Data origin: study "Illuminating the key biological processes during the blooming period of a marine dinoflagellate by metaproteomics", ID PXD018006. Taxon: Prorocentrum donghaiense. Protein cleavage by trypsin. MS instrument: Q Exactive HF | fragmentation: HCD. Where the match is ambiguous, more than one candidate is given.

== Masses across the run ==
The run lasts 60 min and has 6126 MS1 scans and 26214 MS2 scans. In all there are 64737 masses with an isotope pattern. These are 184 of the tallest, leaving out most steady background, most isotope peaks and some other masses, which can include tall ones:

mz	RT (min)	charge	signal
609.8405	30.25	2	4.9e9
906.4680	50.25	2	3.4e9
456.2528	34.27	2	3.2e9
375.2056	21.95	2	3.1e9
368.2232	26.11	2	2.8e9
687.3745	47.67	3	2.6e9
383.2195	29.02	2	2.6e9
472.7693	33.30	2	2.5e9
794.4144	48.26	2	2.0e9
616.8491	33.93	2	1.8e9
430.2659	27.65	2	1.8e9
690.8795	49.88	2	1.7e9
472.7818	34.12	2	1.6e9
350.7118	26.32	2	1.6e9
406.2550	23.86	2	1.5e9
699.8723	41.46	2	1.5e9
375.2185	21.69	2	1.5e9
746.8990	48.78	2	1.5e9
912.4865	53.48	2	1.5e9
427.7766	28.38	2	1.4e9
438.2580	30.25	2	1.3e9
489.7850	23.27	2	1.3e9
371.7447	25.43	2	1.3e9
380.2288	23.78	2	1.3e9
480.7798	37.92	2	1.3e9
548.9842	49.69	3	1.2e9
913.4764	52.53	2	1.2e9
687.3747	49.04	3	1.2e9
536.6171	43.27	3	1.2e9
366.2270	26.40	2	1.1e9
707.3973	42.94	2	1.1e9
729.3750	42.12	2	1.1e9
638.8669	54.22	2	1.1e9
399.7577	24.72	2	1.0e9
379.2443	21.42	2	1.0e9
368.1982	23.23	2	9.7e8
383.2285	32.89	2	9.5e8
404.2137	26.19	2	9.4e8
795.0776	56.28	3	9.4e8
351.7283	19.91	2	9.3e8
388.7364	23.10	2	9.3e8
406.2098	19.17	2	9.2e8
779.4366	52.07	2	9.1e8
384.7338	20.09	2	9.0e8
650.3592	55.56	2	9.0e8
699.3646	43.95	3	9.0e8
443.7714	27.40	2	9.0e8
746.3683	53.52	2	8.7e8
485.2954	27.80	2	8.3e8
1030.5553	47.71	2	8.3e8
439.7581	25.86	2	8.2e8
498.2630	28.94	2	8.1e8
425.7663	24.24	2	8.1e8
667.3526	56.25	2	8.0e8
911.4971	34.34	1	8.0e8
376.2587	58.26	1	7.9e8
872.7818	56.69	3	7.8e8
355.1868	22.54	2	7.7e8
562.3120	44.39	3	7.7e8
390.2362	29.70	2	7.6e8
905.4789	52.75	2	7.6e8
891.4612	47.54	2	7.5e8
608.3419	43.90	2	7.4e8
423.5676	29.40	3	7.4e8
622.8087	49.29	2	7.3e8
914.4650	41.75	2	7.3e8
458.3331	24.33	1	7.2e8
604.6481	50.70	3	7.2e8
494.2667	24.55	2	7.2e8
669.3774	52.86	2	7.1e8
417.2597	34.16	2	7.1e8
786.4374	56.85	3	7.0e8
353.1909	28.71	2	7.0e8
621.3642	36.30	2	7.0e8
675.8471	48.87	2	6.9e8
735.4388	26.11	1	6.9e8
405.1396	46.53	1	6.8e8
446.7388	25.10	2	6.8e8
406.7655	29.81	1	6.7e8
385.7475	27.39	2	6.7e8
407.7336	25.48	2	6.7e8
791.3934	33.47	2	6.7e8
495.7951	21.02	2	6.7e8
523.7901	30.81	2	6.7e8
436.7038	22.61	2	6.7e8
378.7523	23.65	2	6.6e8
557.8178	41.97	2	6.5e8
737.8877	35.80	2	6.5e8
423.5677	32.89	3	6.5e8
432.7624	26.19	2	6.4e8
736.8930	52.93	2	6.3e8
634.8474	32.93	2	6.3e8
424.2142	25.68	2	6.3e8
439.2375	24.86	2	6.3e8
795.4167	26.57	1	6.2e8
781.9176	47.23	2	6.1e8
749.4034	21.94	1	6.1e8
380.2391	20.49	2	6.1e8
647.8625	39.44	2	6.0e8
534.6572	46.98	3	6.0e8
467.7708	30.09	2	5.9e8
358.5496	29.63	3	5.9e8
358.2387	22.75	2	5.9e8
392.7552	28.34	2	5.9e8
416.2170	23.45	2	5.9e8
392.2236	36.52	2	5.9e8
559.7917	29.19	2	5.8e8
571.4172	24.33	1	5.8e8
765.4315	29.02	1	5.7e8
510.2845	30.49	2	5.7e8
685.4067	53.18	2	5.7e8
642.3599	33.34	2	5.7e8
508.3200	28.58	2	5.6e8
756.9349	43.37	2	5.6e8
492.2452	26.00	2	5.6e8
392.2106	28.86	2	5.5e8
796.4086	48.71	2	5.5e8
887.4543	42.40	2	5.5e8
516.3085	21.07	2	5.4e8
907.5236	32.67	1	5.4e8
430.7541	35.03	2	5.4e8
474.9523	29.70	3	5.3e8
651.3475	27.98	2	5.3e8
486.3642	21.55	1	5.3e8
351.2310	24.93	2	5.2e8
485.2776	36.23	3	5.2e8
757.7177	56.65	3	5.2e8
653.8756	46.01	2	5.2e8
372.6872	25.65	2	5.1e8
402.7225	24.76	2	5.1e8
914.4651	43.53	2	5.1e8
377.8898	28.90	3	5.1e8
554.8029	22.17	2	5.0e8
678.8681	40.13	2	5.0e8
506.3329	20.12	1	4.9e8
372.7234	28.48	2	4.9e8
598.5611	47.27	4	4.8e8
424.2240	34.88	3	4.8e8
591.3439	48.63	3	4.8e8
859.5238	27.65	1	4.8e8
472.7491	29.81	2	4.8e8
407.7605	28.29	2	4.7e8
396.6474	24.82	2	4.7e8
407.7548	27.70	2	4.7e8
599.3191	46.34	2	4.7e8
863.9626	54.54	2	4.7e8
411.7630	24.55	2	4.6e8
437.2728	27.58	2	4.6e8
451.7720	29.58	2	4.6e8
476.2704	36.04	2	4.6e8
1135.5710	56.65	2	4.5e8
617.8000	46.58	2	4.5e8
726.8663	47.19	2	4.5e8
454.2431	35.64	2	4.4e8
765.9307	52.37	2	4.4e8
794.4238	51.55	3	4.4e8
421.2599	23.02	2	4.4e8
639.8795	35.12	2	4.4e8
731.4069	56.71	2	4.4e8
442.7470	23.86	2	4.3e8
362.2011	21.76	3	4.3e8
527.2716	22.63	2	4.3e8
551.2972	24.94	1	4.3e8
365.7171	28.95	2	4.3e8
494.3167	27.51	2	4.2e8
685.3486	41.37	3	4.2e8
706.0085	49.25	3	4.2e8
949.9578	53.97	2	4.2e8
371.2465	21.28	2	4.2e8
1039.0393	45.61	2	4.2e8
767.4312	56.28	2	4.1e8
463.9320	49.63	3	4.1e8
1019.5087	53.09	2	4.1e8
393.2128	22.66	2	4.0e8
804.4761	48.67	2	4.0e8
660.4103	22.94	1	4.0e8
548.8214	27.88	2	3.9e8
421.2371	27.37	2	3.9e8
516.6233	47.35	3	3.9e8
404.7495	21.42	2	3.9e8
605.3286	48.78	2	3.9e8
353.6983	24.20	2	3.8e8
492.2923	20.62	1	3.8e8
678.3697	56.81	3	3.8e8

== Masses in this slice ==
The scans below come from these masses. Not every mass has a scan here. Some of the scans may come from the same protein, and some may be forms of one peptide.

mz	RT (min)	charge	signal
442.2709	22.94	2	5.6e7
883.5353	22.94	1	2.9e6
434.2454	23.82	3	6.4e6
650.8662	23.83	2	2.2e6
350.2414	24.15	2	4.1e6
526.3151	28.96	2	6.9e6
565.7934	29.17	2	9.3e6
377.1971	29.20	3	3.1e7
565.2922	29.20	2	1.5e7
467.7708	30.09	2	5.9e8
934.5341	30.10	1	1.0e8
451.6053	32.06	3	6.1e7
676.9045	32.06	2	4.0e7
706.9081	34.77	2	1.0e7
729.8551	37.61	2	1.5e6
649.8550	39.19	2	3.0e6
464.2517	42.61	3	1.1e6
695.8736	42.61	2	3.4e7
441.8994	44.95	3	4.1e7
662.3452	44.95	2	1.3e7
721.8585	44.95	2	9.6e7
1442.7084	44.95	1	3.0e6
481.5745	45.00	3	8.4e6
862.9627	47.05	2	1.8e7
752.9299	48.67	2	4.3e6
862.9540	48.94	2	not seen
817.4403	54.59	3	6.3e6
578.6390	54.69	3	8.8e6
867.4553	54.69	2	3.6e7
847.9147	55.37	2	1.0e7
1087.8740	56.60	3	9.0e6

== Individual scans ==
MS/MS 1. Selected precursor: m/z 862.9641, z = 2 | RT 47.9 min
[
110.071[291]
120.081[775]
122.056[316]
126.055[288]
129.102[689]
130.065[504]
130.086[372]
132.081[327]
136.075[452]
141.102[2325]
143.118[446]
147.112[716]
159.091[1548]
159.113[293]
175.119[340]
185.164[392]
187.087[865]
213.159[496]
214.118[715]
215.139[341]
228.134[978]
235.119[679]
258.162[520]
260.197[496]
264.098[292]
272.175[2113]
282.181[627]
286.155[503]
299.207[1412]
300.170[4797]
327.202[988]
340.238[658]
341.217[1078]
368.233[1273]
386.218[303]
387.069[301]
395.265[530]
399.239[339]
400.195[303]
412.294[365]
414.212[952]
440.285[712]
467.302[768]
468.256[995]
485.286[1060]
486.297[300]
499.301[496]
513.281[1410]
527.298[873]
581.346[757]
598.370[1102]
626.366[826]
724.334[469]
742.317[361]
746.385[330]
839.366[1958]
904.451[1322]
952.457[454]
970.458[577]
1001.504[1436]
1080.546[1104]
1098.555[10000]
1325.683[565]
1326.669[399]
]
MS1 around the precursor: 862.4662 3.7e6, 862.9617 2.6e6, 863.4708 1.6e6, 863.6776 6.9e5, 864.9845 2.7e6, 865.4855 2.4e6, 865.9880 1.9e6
Peak labels:
- 147.112: y1 +K
- 260.197: y2 +L
- 746.385: y6
- 904.451: y8 +GT
- 1001.504: y9 +P
- 1098.555: y10 +P
- 1325.683: y13 +GGI
- 300.170: b2 +LW
- 399.239: b3 +V
- 513.281: b5 +GG
- 626.366: b6 +I
- 129.102: y1-H2O
- 130.086: y1-NH3
- 1080.546: y10-H2O
- 272.175: a2
- 485.286: a5
- 598.370: a6
- 214.118: internal VGG
- 228.134: internal GGI
- 286.155: internal WV
- 327.202: internal VGGI
- 400.195: internal WVGG
- 159.091: imm(W)
Proposed peptide: LWVGGIPPGTGWQDLK via the M+1 peak
Estimated confidence: 0.99
Lower-ranked matches: none found

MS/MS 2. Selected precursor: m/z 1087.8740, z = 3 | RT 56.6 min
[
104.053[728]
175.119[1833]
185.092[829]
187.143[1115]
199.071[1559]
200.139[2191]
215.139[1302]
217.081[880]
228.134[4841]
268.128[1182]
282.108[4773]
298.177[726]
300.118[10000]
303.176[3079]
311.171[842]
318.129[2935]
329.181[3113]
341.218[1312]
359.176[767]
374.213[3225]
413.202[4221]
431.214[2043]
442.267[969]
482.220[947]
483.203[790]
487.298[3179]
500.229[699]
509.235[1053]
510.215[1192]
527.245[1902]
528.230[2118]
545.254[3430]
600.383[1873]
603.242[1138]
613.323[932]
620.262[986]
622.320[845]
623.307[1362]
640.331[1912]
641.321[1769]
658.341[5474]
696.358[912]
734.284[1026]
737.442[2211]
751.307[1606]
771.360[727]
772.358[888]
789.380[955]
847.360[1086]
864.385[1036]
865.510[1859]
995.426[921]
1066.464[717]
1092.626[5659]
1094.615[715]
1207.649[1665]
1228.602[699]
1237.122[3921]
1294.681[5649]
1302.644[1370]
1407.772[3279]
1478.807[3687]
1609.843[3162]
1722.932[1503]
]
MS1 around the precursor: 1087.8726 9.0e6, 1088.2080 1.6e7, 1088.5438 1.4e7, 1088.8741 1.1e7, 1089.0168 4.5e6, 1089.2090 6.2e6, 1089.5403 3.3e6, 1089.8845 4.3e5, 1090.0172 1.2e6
Peak labels:
- 175.119: y1 +R
- 303.176: y3 +GA
- 374.213: y4 +A
- 487.298: y5 +L
- 600.383: y6 +L
- 737.442: y7 +H
- 1092.626: y11
- 1207.649: y12 +D
- 1294.681: y13 +S
- 1407.772: y14 +L
- 1478.807: y15 +A
- 1609.843: y16 +M
- 1722.932: y17 +L
- 217.081: b2 +DT
- 318.129: b3 +T
- 199.071: b2-H2O
- 300.118: b3-H2O
- 185.092: internal PS
- 200.139: internal NI-CO
- 228.134: internal NI
- 341.218: internal NIL
- 359.176: internal MNI
- 620.262: internal PSTYGN
- 104.053: imm(M)
Proposed peptide: DTTMNIMPSTYGNILMALSDGGIQHLLAGAR
Estimated confidence: 0.99
Lower-ranked matches: none found

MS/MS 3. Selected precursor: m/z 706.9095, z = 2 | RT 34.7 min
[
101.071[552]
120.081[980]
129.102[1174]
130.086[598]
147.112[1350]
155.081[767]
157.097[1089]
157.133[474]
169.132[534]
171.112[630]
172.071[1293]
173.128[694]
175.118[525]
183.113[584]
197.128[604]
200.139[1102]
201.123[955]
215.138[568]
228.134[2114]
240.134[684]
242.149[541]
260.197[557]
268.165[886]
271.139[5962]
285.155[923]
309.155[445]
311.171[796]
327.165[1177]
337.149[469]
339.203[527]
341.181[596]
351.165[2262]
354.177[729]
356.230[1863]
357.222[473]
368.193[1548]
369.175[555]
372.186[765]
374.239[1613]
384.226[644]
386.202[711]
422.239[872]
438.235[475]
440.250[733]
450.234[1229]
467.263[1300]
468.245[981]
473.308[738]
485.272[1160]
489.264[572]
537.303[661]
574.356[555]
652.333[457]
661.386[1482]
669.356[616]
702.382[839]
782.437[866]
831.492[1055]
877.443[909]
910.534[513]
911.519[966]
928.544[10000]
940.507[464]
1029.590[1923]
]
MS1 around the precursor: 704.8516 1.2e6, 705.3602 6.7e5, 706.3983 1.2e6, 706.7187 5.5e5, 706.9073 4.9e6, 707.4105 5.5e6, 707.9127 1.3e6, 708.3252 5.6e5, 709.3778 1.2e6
Peak labels:
- 147.112: y1 +K
- 260.197: y2 +L
- 374.239: y3 +N
- 473.308: y4 +V
- 574.356: y5 +T
- 661.386: y6 +S
- 831.492: y8 +GI
- 928.544: y9 +P
- 1029.590: y10 +T
- 157.097: b2 +VG
- 271.139: b3 +N
- 384.226: b4 +L
- 485.272: b5 +T
- 940.507: b10
- 130.086: y1-NH3
- 356.230: y3-H2O
- 910.534: y9-H2O
- 911.519: y9-NH3
- 467.263: b5-H2O
- 468.245: b5-NH3
- 129.102: a2
- 155.081: internal PG
- 171.112: internal GI
- 172.071: internal GN
- 173.128: internal IS-CO
- 183.113: internal IS-H2O
- 197.128: internal LT-H2O
- 200.139: internal NL-CO
- 201.123: internal IS
- 215.138: internal LT
- 228.134: internal NL
- 268.165: internal PGI
- 285.155: internal GNL
- 386.202: internal GNLT
Proposed peptide: VGNLTPGISTVNLK
Estimated confidence: 0.99
Lower-ranked matches: none found

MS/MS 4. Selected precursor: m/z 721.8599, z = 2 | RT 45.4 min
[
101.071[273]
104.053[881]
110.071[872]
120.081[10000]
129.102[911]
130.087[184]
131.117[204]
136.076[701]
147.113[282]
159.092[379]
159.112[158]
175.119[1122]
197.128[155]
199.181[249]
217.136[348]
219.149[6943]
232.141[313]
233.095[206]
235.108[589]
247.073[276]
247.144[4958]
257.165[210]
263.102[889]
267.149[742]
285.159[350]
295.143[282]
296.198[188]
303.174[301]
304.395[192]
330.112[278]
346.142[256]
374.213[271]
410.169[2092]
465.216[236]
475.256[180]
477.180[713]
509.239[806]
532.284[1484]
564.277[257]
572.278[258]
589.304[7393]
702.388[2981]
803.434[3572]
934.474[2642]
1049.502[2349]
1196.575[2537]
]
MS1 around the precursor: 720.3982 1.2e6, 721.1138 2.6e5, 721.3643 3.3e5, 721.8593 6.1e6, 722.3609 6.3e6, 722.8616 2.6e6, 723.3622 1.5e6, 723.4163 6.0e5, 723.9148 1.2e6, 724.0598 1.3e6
Peak labels:
- 175.119: y1 +R
- 232.141: y2 +G
- 303.174: y3 +A
- 374.213: y4 +A
- 475.256: y5 +T
- 532.284: y6 +G
- 589.304: y7 +G
- 702.388: y8 +I
- 803.434: y9 +T
- 934.474: y10 +M
- 1049.502: y11 +D
- 1196.575: y12 +F
- 247.144: b2 +VF
- 509.239: b4 +FD
- 572.278: y7-NH3
- 219.149: a2
- 233.095: internal MT
- 235.108: internal FD-CO
- 247.073: internal DM
- 263.102: internal FD
- 267.149: internal FF-CO
- 295.143: internal FF
- 410.169: internal FFD
- 104.053: imm(M)
- 120.081: imm(F)
Proposed peptide: VFFDMTIGGTAAGR
Estimated confidence: 0.99
Lower-ranked matches: none found

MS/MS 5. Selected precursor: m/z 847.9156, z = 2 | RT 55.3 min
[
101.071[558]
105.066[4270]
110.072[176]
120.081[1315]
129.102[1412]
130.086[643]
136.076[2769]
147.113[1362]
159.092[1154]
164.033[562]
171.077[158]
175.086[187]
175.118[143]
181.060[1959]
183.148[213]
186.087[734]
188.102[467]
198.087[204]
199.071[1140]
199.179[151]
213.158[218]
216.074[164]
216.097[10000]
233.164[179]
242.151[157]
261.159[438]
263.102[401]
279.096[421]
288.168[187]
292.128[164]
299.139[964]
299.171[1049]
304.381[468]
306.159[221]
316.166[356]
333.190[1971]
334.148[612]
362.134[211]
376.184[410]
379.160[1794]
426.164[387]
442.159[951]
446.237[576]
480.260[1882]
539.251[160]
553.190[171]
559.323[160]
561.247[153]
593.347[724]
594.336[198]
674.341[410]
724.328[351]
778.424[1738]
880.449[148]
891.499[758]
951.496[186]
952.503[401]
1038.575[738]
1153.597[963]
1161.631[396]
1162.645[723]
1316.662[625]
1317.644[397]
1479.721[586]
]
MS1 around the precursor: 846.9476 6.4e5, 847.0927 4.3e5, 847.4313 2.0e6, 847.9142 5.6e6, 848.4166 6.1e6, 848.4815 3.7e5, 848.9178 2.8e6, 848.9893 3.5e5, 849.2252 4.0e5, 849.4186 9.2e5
Peak labels:
- 147.113: y1 +K
- 333.190: y2 +W
- 480.260: y3 +F
- 593.347: y4 +I
- 778.424: y6 +GQ
- 891.499: y7 +L
- 1038.575: y8 +F
- 1153.597: y9 +D
- 1316.662: y10 +Y
- 1479.721: y11 +Y
- 216.097: b2 +SQ
- 379.160: b3 +Y
- 129.102: y1-H2O
- 130.086: y1-NH3
- 316.166: y2-NH3
- 198.087: b2-H2O
- 199.071: b2-NH3
- 362.134: b3-NH3
- 188.102: a2
- 186.087: internal GQ
- 233.164: internal FL-CO
- 242.151: internal QI
- 261.159: internal FL
- 263.102: internal DF
- 279.096: internal YD
- 292.128: internal QY
- 299.171: internal LGQ
- 376.184: internal DFL
- 426.164: internal YDF
- 442.159: internal YYD
- 446.237: internal FLGQ
- 539.251: internal YDFL
- 101.071: imm(Q)
- 120.081: imm(F)
- 136.076: imm(Y)
- 159.092: imm(W)
Proposed peptide: SQYYDFLGQIFWK
Estimated confidence: 0.99
Lower-ranked matches: none found

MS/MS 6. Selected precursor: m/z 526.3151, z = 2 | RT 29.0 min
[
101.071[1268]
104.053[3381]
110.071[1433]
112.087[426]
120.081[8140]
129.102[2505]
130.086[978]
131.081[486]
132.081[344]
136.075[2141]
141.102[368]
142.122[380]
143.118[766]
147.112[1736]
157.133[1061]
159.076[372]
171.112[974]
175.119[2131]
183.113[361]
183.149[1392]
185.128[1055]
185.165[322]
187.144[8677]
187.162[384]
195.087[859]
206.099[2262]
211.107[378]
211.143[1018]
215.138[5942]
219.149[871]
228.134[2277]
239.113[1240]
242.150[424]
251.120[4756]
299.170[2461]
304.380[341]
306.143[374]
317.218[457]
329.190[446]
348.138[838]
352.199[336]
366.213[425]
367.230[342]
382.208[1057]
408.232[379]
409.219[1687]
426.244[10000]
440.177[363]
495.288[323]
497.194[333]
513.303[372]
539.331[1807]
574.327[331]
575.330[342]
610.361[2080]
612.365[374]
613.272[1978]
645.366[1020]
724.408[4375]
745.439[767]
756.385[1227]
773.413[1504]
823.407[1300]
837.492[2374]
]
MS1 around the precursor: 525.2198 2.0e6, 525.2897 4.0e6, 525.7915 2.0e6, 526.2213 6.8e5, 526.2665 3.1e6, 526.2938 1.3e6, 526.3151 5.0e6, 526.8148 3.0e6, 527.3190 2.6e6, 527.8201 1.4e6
Peak labels:
- 175.119: y1 +R
- 329.190: y3 +PG
- 426.244: y4 +P
- 539.331: y5 +I
- 610.361: y6 +A
- 724.408: y7 +N
- 837.492: y8 +I
- 215.138: b2 +TI
- 513.303: b5 +INA
- 408.232: y4-H2O
- 409.219: y4-NH3
- 495.288: b5-H2O
- 187.144: a2
- 299.170: internal INA
- 112.087: imm(R-NH3)
Proposed peptide: TIINAIPPGR
Estimated confidence: 0.98
Lower-ranked matches: none found

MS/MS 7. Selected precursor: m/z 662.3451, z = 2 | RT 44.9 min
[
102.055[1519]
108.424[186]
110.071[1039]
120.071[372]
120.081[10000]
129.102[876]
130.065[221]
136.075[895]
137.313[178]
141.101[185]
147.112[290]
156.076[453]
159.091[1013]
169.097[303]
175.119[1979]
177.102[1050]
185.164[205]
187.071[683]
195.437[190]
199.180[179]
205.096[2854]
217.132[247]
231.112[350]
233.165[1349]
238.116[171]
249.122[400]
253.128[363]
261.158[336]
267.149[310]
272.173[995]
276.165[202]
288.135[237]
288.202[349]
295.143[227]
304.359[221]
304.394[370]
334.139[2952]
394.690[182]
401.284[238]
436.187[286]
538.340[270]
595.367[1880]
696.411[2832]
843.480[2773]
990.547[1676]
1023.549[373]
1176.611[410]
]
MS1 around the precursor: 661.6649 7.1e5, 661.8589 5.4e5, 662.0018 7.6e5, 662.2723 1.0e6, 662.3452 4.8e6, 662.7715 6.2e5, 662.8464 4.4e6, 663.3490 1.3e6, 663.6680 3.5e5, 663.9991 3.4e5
Peak labels:
- 175.119: y1 +R
- 288.202: y2 +L
- 401.284: y3 +L
- 538.340: y4 +H
- 595.367: y5 +G
- 696.411: y6 +T
- 843.480: y7 +F
- 990.547: y8 +F
- 1176.611: y10 +GE
- 205.096: b2 +FG
- 334.139: b3 +E
- 177.102: a2
- 187.071: internal GE
- 231.112: internal FT-H2O
- 249.122: internal FT
- 267.149: internal FF-CO
- 295.143: internal FF
- 102.055: imm(E)
- 110.071: imm(H)
- 120.081: imm(F)
Proposed peptide: FGEFFTGHLLR
Estimated confidence: 0.99
Lower-ranked matches: none found

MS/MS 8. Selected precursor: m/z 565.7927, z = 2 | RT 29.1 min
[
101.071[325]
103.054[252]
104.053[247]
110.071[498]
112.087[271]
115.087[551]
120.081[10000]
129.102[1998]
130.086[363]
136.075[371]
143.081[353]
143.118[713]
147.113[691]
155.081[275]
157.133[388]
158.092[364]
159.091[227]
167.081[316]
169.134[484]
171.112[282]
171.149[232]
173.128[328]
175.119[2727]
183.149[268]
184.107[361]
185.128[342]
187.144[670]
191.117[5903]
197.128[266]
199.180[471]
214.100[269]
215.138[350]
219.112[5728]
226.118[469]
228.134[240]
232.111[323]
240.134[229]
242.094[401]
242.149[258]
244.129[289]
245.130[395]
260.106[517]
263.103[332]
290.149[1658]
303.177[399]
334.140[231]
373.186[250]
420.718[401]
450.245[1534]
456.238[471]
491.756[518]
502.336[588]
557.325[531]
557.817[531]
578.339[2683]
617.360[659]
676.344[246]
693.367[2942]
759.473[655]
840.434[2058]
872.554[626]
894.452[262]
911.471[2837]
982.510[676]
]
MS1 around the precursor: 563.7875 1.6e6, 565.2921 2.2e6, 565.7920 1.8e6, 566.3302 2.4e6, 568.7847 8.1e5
Peak labels:
- 175.119: y1 +R
- 303.177: y2 +Q
- 450.245: y3 +F
- 578.339: y4 +K
- 693.367: y5 +D
- 840.434: y6 +F
- 420.718: y6++
- 911.471: y7 +A
- 456.238: y7++
- 982.510: y8 +A
- 491.756: y8++
- 219.112: b2 +FA
- 290.149: b3 +A
- 158.092: y1-NH3
- 676.344: y5-NH3
- 894.452: y7-NH3
- 191.117: a2
- 115.087: internal AA-CO
- 143.081: internal AA
- 244.129: internal DK
- 263.103: internal FD
- 334.140: internal AFD
- 101.071: imm(Q)
- 112.087: imm(R-NH3)
- 120.081: imm(F)
Proposed peptide: FAAFDKFQR via the M+1 peak
Estimated confidence: 0.99
Lower-ranked matches: none found

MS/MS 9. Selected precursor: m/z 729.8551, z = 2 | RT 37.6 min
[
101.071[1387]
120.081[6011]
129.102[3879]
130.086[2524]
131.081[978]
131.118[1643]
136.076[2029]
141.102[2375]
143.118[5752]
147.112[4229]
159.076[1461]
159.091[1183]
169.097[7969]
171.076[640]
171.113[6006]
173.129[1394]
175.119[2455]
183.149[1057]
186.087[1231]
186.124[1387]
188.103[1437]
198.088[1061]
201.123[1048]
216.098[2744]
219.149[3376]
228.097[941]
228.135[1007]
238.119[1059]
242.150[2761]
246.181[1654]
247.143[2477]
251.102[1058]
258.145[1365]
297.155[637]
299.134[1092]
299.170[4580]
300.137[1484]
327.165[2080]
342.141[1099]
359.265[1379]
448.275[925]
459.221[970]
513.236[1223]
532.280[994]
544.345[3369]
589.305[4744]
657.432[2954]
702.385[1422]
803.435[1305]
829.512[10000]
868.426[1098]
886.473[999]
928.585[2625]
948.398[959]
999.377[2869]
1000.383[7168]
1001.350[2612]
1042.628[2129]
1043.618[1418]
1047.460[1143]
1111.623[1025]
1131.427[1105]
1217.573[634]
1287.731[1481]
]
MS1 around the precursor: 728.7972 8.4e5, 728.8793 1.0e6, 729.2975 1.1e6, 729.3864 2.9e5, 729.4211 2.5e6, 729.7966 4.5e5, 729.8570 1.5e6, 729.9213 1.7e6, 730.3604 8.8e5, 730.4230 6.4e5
Compared with scan 4, this peptide measures about 15.99 Da heavier. The peaks in common include scan 4's b2, y1, y6, y7, y8 and y9.
Peak labels:
- 175.119: y1 +R
- 532.280: y6
- 589.305: y7 +G
- 702.385: y8 +I
- 803.435: y9 +T
- 247.143: b2 +VF
- 886.473: y10-CH4SO
- 219.149: a2
- 120.081: imm(F)
Proposed peptide: VFFDM(+15.99)TIGGTAAGR
Estimated confidence: 0.90
Lower-ranked matches: none found

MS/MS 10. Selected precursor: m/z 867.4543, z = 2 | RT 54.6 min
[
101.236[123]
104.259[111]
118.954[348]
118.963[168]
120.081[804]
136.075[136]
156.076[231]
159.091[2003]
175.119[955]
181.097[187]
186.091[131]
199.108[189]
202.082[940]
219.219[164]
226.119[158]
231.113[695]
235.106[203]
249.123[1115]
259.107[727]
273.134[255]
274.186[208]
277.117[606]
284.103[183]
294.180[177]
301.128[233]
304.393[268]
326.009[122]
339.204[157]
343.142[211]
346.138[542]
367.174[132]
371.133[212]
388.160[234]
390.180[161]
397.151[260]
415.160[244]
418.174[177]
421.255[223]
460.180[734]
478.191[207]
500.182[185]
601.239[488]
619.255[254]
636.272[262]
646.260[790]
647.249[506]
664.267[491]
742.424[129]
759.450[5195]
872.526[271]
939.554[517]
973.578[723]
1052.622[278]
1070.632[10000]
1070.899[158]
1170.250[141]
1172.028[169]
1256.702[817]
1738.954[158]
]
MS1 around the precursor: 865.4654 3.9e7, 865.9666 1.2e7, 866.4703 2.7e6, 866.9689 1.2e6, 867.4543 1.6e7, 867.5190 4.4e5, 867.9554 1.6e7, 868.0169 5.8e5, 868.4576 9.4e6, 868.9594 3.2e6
Peak labels:
- 175.119: y1 +R
- 274.186: y2 +V
- 421.255: y3 +F
- 759.450: y6 +PQL
- 872.526: y7 +I
- 973.578: y8 +T
- 1070.632: y9 +P
- 1256.702: y10 +W
- 277.117: b2 +EF
- 478.191: b4 +SN
- 664.267: b5 +W
- 742.424: y6-NH3
- 1052.622: y9-H2O
- 259.107: b2-H2O
- 346.138: b3-H2O
- 460.180: b4-H2O
- 646.260: b5-H2O
- 647.249: b5-NH3
- 249.123: a2
- 636.272: a5
- 181.097: internal PT-H2O
- 199.108: internal PT
- 202.082: internal SN
- 226.119: internal PQ
- 235.106: internal FS
- 273.134: internal NW-CO
- 301.128: internal NW
- 339.204: internal IPQ
- 388.160: internal SNW
- 120.081: imm(F)
- 159.091: imm(W)
Proposed peptide: EFSNWPTIPQLFVR
Estimated confidence: 0.99
Lower-ranked matches: none found

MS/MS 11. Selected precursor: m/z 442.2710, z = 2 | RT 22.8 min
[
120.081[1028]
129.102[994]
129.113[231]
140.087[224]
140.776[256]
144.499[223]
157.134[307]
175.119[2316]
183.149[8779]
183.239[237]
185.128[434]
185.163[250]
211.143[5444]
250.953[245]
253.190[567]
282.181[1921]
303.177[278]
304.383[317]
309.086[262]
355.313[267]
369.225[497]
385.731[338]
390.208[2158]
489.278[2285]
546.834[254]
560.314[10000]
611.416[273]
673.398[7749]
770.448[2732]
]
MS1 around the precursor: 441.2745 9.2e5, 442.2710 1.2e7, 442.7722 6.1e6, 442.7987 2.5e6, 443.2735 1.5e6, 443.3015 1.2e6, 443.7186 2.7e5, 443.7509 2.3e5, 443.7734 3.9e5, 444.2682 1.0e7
Peak labels:
- 175.119: y1 +R
- 303.177: y2 +Q
- 390.208: y3 +S
- 489.278: y4 +V
- 560.314: y5 +A
- 673.398: y6 +L
- 770.448: y7 +P
- 385.731: y7++
- 211.143: b2 +IP
- 183.149: a2
- 157.134: internal LA-CO
- 185.128: internal LA
- 282.181: internal PLA
- 129.113: imm(R)
Proposed peptide: IPLAVSQR
Estimated confidence: 0.98
Lower-ranked matches: none found

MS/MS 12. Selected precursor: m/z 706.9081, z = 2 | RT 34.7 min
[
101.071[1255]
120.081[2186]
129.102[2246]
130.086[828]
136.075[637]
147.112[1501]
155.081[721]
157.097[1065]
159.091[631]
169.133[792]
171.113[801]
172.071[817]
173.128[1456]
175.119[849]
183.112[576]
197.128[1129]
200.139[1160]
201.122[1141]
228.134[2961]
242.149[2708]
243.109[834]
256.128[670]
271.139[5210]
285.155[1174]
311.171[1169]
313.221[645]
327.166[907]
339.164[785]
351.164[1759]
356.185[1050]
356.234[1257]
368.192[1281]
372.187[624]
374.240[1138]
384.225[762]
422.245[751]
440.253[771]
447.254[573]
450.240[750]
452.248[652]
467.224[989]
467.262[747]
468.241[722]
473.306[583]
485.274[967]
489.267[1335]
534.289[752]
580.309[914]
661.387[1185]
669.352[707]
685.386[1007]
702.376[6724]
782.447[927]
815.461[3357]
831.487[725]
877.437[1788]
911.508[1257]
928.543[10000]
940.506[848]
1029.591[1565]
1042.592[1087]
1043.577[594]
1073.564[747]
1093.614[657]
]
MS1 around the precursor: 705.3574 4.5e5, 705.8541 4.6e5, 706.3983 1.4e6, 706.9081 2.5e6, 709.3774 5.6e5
Same precursor as scan 3 and at about the same time. Recurring here: scan 3's b10, y1, y3, y4, y6, y8, y9 and y10.
Peak labels:
- 147.112: y1 +K
- 374.240: y3 +NL
- 473.306: y4 +V
- 661.387: y6 +ST
- 831.487: y8 +GI
- 928.543: y9 +P
- 1029.591: y10 +T
- 157.097: b2 +VG
- 271.139: b3 +N
- 384.225: b4 +L
- 485.274: b5 +T
- 940.506: b10
- 130.086: y1-NH3
- 467.262: b5-H2O
- 468.241: b5-NH3
- 129.102: a2
- 256.128: internal TPG
- 285.155: internal GNL
Proposed peptide: VGNLTPGISTVNLK
Estimated confidence: 0.99
Lower-ranked matches: none found

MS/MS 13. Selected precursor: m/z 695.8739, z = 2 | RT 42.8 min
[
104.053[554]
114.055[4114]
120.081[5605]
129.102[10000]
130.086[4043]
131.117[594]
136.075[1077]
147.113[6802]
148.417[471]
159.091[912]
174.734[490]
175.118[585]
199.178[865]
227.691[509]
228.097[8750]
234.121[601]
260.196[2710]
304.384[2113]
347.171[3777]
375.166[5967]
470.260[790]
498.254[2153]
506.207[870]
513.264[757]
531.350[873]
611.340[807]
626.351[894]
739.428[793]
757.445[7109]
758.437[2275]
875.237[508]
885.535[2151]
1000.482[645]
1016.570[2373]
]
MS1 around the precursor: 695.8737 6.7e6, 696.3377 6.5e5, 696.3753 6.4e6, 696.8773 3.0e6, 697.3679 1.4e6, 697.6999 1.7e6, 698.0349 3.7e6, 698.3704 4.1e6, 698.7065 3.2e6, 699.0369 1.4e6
Peak labels:
- 147.113: y1 +K
- 260.196: y2 +L
- 531.350: y5 +SAL
- 757.445: y7 +PE
- 885.535: y8 +K
- 1016.570: y9 +M
- 114.055: b1 +(+42.01)-A
- 228.097: b2 +N
- 375.166: b3 +F
- 506.207: b4 +M
- 129.102: y1-H2O
- 130.086: y1-NH3
- 739.428: y7-H2O
- 347.171: a3
- 498.254: internal PESAL
- 611.340: internal PESALL
- 104.053: imm(M)
- 120.081: imm(F)
Proposed peptide: (+42.01)-ANFMKPESALLK
Estimated confidence: 0.99
Lower-ranked matches: none found

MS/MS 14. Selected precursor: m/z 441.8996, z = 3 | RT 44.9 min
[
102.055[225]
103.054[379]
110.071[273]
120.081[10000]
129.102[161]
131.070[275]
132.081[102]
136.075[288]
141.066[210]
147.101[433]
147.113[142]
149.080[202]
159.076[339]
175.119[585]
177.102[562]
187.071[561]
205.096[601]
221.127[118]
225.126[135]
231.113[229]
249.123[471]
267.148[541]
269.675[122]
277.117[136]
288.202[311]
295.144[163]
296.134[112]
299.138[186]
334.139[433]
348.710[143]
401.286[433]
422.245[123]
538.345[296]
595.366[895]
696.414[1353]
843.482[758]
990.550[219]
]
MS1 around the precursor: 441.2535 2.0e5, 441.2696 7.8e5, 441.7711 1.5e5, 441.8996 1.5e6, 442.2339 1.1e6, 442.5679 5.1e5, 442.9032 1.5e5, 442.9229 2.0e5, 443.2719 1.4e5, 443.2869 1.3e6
The same neutral mass as scan 7, in a different charge state and at about the same time. The peaks in common include scan 7's y1, y2, y3, y4, y5, y6, y7 and y8.
Peak labels:
- 175.119: y1 +R
- 288.202: y2 +L
- 401.286: y3 +L
- 538.345: y4 +H
- 269.675: y4++
- 595.366: y5 +G
- 696.414: y6 +T
- 348.710: y6++
- 843.482: y7 +F
- 422.245: y7++
- 990.550: y8 +F
- 205.096: b2 +FG
- 334.139: b3 +E
- 177.102: a2
- 141.066: internal TG-H2O
- 159.076: internal TG
- 187.071: internal GE
- 221.127: internal FT-CO
- 231.113: internal FT-H2O
- 249.123: internal FT
- 267.148: internal FF-CO
- 277.117: internal EF
- 295.144: internal FF
- 296.134: internal TGH
- 102.055: imm(E)
- 110.071: imm(H)
- 120.081: imm(F)
Proposed peptide: FGEFFTGHLLR
Estimated confidence: 0.99
Lower-ranked matches: none found

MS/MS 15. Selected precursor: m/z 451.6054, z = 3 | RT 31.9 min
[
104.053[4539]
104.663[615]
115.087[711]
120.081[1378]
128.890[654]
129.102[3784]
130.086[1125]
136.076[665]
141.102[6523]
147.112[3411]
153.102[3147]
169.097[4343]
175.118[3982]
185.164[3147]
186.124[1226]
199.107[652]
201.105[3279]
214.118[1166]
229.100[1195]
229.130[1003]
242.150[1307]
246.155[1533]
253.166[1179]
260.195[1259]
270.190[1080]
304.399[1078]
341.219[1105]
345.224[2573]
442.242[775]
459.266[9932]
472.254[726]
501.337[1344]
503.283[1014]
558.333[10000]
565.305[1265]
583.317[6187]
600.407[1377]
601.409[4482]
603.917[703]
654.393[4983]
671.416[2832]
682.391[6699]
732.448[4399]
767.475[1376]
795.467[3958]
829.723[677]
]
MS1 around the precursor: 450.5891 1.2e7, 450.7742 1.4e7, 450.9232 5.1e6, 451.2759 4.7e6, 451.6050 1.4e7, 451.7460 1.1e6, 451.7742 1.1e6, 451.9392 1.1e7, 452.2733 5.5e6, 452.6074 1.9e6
Peak labels:
- 175.118: y1 +R
- 246.155: y2 +A
- 345.224: y3 +V
- 459.266: y4 +N
- 558.333: y5 +V
- 671.416: y6 +L
- 270.190: b2 +LR
- 583.317: b5 +PES
- 682.391: b6 +V
- 795.467: b7 +L
- 229.130: y2-NH3
- 442.242: y4-NH3
- 654.393: y6-NH3
- 253.166: b2-NH3
- 565.305: b5-H2O
- 767.475: a7
- 186.124: internal VN-CO
- 214.118: internal VN
Proposed peptide: LRPESVLVNVAR
Estimated confidence: 0.99
Lower-ranked matches: none found

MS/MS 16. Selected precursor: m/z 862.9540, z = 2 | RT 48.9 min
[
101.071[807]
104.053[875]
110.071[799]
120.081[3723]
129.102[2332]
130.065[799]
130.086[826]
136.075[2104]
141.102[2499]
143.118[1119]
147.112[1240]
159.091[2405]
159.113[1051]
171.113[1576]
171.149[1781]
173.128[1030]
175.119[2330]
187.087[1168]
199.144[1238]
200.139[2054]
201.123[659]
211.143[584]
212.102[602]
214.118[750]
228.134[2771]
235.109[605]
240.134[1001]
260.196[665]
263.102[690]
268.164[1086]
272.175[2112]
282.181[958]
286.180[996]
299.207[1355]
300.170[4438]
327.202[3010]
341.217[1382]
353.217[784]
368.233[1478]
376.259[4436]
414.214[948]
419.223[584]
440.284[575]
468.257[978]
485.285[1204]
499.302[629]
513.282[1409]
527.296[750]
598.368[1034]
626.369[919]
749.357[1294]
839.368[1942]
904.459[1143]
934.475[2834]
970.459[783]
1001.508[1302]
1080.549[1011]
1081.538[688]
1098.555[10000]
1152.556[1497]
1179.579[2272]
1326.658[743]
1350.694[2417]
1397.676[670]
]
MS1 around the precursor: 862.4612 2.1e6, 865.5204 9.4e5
Peak labels:
- 147.112: y1 +K
- 260.196: y2 +L
- 904.459: y8
- 1001.508: y9 +P
- 1098.555: y10 +P
- 300.170: b2 +LW
- 513.282: b5 +VGG
- 626.369: b6 +I
- 129.102: y1-H2O
- 130.086: y1-NH3
- 1080.549: y10-H2O
- 1081.538: y10-NH3
- 272.175: a2
- 485.285: a5
- 598.368: a6
- 214.118: internal VGG
- 228.134: internal GGI
- 268.164: internal GIP
- 327.202: internal VGGI
- 101.071: imm(Q)
- 159.091: imm(W)
Proposed peptide: LWVGGIPPGTGWQDLK via the M+1 peak
Estimated confidence: 0.90
Lower-ranked matches: none found

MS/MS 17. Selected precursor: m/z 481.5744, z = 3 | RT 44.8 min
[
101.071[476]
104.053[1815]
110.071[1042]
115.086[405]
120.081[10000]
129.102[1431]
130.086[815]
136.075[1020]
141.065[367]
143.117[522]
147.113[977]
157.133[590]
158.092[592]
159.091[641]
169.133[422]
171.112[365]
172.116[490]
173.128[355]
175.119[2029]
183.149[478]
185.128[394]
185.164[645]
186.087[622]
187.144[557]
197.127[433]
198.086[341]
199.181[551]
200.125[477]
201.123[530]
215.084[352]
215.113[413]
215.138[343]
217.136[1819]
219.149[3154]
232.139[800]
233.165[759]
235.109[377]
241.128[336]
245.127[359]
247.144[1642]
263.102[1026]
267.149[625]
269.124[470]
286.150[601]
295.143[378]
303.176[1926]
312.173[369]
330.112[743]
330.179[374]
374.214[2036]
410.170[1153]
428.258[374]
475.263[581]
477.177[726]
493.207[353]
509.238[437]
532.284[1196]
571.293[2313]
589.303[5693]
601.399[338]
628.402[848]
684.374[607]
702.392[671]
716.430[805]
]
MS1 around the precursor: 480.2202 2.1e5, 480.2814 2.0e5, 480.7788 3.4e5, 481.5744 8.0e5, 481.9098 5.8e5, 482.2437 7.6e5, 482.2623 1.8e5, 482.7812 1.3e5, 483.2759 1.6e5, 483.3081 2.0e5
The same neutral mass as scan 4, in a different charge state. Shared peaks include that scan's y1, y2, y3, y4, y5, y6, y7 and y8.
Peak labels:
- 175.119: y1 +R
- 232.139: y2 +G
- 303.176: y3 +A
- 374.214: y4 +A
- 475.263: y5 +T
- 532.284: y6 +G
- 589.303: y7 +G
- 702.392: y8 +I
- 247.144: b2 +VF
- 509.238: b4 +FD
- 158.092: y1-NH3
- 215.113: y2-NH3
- 286.150: y3-NH3
- 571.293: y7-H2O
- 684.374: y8-H2O
- 219.149: a2
- 143.117: internal IG-CO
- 171.112: internal IG
- 187.144: internal TI-CO
- 197.127: internal TI-H2O
- 215.138: internal TI
- 235.109: internal FD-CO
- 263.102: internal FD
- 267.149: internal FF-CO
- 295.143: internal FF
- 410.170: internal FFD
- 104.053: imm(M)
- 120.081: imm(F)
Proposed peptide: VFFDMTIGGTAAGR
Estimated confidence: 0.99
Lower-ranked matches: none found

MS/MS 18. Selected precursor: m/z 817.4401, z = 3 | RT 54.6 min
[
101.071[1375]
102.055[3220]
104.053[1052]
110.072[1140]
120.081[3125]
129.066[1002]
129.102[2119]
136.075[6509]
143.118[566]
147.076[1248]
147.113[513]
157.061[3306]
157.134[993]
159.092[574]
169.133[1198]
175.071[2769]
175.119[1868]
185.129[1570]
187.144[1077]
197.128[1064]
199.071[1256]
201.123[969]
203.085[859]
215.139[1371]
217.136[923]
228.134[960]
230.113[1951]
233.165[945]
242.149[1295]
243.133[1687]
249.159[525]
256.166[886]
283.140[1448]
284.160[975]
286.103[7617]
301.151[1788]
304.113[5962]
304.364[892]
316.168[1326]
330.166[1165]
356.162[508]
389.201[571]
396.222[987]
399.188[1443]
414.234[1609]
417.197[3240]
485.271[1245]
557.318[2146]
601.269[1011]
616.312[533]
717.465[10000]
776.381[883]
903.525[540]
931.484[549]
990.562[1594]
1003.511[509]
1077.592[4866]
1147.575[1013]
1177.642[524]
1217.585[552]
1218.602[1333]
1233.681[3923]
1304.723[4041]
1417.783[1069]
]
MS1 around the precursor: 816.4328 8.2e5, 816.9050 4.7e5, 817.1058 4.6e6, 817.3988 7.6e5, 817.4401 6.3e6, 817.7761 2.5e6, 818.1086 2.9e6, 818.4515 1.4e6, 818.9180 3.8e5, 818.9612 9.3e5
Peak labels:
- 147.113: y1 +K
- 717.465: y6
- 903.525: y8 +AD
- 990.562: y9 +S
- 1077.592: y10 +S
- 1233.681: y12 +GV
- 1304.723: y13 +A
- 175.071: b2 +SS
- 304.113: b3 +E
- 417.197: b4 +L
- 129.102: y1-H2O
- 157.061: b2-H2O
- 286.103: b3-H2O
- 399.188: b4-H2O
- 601.269: b6-H2O
- 147.076: a2
- 389.201: a4
- 129.066: internal AG
- 157.134: internal AL-CO
- 185.129: internal AL
- 203.085: internal MA
- 215.139: internal EL-CO
- 228.134: internal AGV
- 230.113: internal TQ
- 242.149: internal QI
- 243.133: internal EL
- 256.166: internal ALA
- 283.140: internal ATQ-H2O
- 301.151: internal ATQ
- 316.168: internal LMA
- 330.166: internal SEL
- 414.234: internal LATQ
- 101.071: imm(Q)
- 102.055: imm(E)
- 104.053: imm(M)
- 120.081: imm(F)
Proposed peptide: SSELMALATQIAGVSSADPFVKVK via the M+1 peak
Estimated confidence: 0.90
Lower-ranked matches: none found

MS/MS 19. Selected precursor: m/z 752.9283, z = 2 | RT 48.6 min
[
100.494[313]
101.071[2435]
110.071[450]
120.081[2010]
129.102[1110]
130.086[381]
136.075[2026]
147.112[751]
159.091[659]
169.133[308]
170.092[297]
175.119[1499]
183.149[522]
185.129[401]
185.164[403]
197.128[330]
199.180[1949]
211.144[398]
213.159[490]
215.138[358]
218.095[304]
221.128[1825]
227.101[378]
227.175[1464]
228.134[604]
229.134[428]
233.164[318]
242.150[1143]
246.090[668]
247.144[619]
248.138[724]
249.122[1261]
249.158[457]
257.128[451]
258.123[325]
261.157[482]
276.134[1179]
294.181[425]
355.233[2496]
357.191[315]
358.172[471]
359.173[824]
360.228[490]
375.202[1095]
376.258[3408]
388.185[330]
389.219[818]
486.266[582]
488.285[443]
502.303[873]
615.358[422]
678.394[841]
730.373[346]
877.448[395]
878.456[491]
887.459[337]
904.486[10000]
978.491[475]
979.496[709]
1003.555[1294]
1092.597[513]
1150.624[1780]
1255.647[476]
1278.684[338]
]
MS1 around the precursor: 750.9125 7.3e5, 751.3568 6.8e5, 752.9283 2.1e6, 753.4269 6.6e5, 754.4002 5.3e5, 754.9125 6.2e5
Peak labels:
- 175.119: y1 +R
- 678.394: y6
- 904.486: y8 +PE
- 1003.555: y9 +V
- 1150.624: y10 +F
- 1278.684: y11 +Q
- 227.175: b2 +LL
- 355.233: b3 +Q
- 502.303: b4 +F
- 887.459: y8-NH3
- 199.180: a2
- 169.133: internal VP-CO
- 185.164: internal VL-CO
- 197.128: internal VP
- 213.159: internal VL
- 227.101: internal PE
- 228.134: internal AGV
- 242.150: internal LQ
- 247.144: internal FV
- 248.138: internal QF-CO
- 276.134: internal QF
- 375.202: internal QFV
- 389.219: internal LQF
- 488.285: internal LQFV
- 101.071: imm(Q)
- 120.081: imm(F)
- 136.075: imm(Y)
Proposed peptide: LLQFVPEYAGVLR
Estimated confidence: 0.99
Lower-ranked matches: none found

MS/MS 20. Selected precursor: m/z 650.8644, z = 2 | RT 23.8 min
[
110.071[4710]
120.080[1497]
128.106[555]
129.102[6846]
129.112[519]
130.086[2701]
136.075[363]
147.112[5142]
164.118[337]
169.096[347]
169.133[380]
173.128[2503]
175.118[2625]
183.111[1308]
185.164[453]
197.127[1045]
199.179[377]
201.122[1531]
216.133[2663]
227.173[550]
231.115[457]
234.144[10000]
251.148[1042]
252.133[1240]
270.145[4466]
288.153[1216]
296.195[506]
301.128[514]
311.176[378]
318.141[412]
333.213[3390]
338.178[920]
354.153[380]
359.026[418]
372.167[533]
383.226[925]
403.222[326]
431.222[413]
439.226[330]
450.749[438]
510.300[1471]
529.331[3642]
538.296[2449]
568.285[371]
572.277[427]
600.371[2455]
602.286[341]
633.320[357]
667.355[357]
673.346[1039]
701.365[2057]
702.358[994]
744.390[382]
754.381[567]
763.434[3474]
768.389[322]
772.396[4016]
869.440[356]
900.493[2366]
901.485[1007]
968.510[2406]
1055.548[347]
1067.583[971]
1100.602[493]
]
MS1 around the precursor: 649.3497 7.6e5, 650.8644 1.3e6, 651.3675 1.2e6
Peak labels:
- 147.112: y1 +K
- 234.144: y2 +S
- 333.213: y3 +V
- 529.331: y5 +PV
- 600.371: y6 +A
- 763.434: y7 +Y
- 900.493: y8 +H
- 450.749: y8++
- 1100.602: y10 +SL
- 201.122: b2 +VT
- 288.153: b3 +S
- 538.296: b5 +LH
- 701.365: b6 +Y
- 772.396: b7 +A
- 869.440: b8 +P
- 968.510: b9 +V
- 1067.583: b10 +V
- 129.102: y1-H2O
- 130.086: y1-NH3
- 216.133: y2-H2O
- 183.111: b2-H2O
- 270.145: b3-H2O
- 383.226: b4-H2O
- 754.381: b7-H2O
- 173.128: a2
- 510.300: a5
- 169.096: internal AP
- 169.133: internal PV-CO
- 197.127: internal PV
- 251.148: internal LH
- 296.195: internal PVV
- 301.128: internal HY
- 338.178: internal SLH
- 372.167: internal HYA
- 439.226: internal TSLH
- 110.071: imm(H)
- 136.075: imm(Y)
Proposed peptide: VTSLHYAPVVSK
Estimated confidence: 0.99
Lower-ranked matches: none found

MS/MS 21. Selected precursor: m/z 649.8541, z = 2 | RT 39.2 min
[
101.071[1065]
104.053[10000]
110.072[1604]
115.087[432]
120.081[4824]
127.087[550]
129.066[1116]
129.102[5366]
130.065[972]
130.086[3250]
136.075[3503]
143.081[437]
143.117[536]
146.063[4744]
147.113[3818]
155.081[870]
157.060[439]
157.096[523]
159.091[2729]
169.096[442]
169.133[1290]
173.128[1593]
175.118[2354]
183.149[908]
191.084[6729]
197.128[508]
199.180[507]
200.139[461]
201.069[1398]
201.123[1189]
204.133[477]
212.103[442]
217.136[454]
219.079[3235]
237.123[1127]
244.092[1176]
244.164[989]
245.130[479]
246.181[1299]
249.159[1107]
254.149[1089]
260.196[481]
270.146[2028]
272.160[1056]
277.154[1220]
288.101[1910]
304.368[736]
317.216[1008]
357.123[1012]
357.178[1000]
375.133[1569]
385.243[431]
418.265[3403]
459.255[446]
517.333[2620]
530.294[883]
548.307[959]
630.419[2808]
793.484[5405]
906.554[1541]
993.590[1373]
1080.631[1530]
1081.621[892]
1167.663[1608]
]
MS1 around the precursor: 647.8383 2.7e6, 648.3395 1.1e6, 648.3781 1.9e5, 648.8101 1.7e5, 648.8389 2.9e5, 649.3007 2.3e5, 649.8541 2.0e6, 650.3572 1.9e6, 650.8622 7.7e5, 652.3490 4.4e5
Peak labels:
- 147.113: y1 +K
- 246.181: y2 +V
- 317.216: y3 +A
- 418.265: y4 +T
- 517.333: y5 +V
- 630.419: y6 +I
- 793.484: y7 +Y
- 906.554: y8 +L
- 993.590: y9 +S
- 1080.631: y10 +S
- 219.079: b2 +M(+15.99)A
- 129.102: y1-H2O
- 130.086: y1-NH3
- 155.081: b2-CH4SO
- 201.069: b2-H2O
- 288.101: b3-H2O
- 375.133: b4-H2O
- 191.084: a2
- 173.128: internal SL-CO
- 201.123: internal SL
- 249.159: internal LY-CO
- 254.149: internal VTA-H2O
- 272.160: internal VTA
- 277.154: internal LY
- 385.243: internal IVTA
- 104.053: imm(M)
- 136.075: imm(Y)
Proposed peptide: M(+15.99)ASSLYIVTAVK
Estimated confidence: 0.99
Lower-ranked matches: none found

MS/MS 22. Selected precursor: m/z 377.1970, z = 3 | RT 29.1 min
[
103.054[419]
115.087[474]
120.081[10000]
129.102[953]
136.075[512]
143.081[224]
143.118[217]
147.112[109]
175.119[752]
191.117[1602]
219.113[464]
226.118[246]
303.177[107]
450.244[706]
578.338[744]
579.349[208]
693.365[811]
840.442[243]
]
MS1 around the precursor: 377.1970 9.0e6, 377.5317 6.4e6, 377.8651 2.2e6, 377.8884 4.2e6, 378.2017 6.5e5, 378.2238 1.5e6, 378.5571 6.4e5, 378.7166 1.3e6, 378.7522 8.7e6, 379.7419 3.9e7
Peak labels:
- 175.119: y1 +R
- 303.177: y2 +Q
- 450.244: y3 +F
- 578.338: y4 +K
- 693.365: y5 +D
- 840.442: y6 +F
- 219.113: b2 +FA
- 191.117: a2
- 115.087: internal AA-CO
- 143.081: internal AA
- 120.081: imm(F)
Proposed peptide: FAAFDKFQR
Estimated confidence: 0.99
Lower-ranked matches: none found

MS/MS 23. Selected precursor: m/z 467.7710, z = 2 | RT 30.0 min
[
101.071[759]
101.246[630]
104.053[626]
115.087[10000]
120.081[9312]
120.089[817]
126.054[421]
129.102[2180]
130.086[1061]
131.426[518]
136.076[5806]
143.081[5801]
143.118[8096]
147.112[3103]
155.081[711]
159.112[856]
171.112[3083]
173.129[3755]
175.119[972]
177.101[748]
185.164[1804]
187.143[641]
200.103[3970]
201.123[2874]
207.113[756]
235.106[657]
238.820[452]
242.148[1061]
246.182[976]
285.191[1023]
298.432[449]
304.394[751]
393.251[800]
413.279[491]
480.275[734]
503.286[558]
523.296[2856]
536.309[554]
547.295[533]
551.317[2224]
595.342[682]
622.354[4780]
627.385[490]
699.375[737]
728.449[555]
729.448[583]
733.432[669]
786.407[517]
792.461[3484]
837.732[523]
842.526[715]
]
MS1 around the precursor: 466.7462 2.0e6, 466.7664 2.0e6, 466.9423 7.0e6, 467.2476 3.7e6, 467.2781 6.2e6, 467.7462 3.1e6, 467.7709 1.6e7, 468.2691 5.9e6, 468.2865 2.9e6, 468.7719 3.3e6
Peak labels:
- 147.112: y1 +K
- 246.182: y2 +V
- 393.251: y3 +F
- 480.275: y4 +S
- 551.317: y5 +A
- 622.354: y6 +A
- 792.461: y8 +GL
- 143.081: b2 +AA
- 200.103: b3 +G
- 129.102: y1-H2O
- 130.086: y1-NH3
- 115.087: a2
- 143.118: internal GL-CO
- 171.112: internal GL
- 207.113: internal SF-CO
- 235.106: internal SF
- 242.148: internal AGL
- 120.081: imm(F)
Proposed peptide: AAGLAASFVK
Estimated confidence: 0.99
Lower-ranked matches: none found

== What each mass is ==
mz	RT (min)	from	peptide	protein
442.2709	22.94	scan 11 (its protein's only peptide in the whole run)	IPLAVSQR	Uncharacterized protein (A0ABN9XHP5) (rests on one peptide)
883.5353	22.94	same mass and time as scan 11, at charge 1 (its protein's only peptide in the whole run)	IPLAVSQR	Uncharacterized protein (A0ABN9XHP5) (rests on one peptide)
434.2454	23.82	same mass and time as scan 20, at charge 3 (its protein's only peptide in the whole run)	VTSLHYAPVVSK	Threonine dehydratase (A0ABN9QBW3) (rests on one peptide)
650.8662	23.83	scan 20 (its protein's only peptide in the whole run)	VTSLHYAPVVSK	Threonine dehydratase (A0ABN9QBW3) (rests on one peptide)
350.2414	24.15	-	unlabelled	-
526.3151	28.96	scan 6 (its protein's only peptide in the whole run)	TIINAIPPGR	RNA helicase (A0ABN9S3Y9) (rests on one peptide)
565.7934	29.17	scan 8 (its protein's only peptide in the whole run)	FAAFDKFQR via the M+1 peak	Uncharacterized protein (A0ABN9T701) (rests on one peptide)
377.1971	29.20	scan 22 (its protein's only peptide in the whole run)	FAAFDKFQR	Uncharacterized protein (A0ABN9T701) (rests on one peptide)
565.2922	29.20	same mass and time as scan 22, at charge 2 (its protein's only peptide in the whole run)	FAAFDKFQR	Uncharacterized protein (A0ABN9T701) (rests on one peptide)
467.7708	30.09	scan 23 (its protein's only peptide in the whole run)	AAGLAASFVK	Homoserine dehydrogenase (A0ABN9VRR8) (rests on one peptide)
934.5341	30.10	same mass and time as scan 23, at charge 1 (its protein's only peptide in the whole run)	AAGLAASFVK	Homoserine dehydrogenase (A0ABN9VRR8) (rests on one peptide)
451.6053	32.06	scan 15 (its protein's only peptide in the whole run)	LRPESVLVNVAR	D-isomer specific 2-hydroxyacid dehydrogenase NAD-binding domain-containing protein (A0ABN9XXY3) (rests on one peptide)
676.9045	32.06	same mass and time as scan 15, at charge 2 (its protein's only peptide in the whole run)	LRPESVLVNVAR	D-isomer specific 2-hydroxyacid dehydrogenase NAD-binding domain-containing protein (A0ABN9XXY3) (rests on one peptide)
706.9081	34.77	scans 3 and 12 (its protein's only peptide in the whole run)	VGNLTPGISTVNLK	RRM domain-containing protein (A0ABN9RFN8) (rests on one peptide)
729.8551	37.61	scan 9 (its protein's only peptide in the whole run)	VFFDM(+15.99)TIGGTAAGR	Peptidyl-prolyl cis-trans isomerase (A0ABN9WHS7) (rests on one peptide)
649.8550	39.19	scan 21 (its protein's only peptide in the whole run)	M(+15.99)ASSLYIVTAVK	Flavodoxin-like domain-containing protein (A0ABN9U125) (rests on one peptide)
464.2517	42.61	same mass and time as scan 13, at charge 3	(+42.01)-ANFMKPESALLK	PCI domain-containing protein (A0ABN9TZS1)
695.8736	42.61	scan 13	(+42.01)-ANFMKPESALLK	PCI domain-containing protein (A0ABN9TZS1)
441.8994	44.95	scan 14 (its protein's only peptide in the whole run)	FGEFFTGHLLR	Cytochrome b5 heme-binding domain-containing protein (A0ABN9UKQ2) (rests on one peptide)
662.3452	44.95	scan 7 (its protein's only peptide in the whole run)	FGEFFTGHLLR	Cytochrome b5 heme-binding domain-containing protein (A0ABN9UKQ2) (rests on one peptide)
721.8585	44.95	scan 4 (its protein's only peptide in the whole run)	VFFDMTIGGTAAGR	Peptidyl-prolyl cis-trans isomerase (A0ABN9WHS7) (rests on one peptide)
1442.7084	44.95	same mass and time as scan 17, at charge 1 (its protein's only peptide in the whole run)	VFFDMTIGGTAAGR	Peptidyl-prolyl cis-trans isomerase (A0ABN9WHS7) (rests on one peptide)
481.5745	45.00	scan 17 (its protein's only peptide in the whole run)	VFFDMTIGGTAAGR	Peptidyl-prolyl cis-trans isomerase (A0ABN9WHS7) (rests on one peptide)
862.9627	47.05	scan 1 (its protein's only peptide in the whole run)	LWVGGIPPGTGWQDLK via the M+1 peak	RRM domain-containing protein (A0ABN9SPA7) (rests on one peptide)
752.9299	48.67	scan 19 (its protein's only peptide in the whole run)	LLQFVPEYAGVLR	C2 domain-containing protein (A0ABN9P754) (rests on one peptide)
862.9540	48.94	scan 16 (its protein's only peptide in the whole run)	LWVGGIPPGTGWQDLK via the M+1 peak	RRM domain-containing protein (A0ABN9SPA7) (rests on one peptide)
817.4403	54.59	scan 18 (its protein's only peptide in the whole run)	SSELMALATQIAGVSSADPFVKVK via the M+1 peak	Uncharacterized protein (A0ABN9SPA8) (rests on one peptide)
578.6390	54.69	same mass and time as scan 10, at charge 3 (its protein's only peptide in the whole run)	EFSNWPTIPQLFVR	Glutaredoxin domain-containing protein (A0ABN9WVH4) (rests on one peptide)
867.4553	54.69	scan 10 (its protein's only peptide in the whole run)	EFSNWPTIPQLFVR	Glutaredoxin domain-containing protein (A0ABN9WVH4) (rests on one peptide)
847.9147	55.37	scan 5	SQYYDFLGQIFWK	PCI domain-containing protein (A0ABN9TZS1)
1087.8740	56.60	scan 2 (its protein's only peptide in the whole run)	DTTMNIMPSTYGNILMALSDGGIQHLLAGAR	Uncharacterized protein (A0ABN9WLW5) (rests on one peptide)

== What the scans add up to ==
- Scans 5 and 13: 2 peptides of PCI domain-containing protein (PCOR1329_LOCUS43059, A0ABN9TZS1, Prorocentrum cordatum). These scans cover residues 2-13 and 276-288 of its 1234 residues.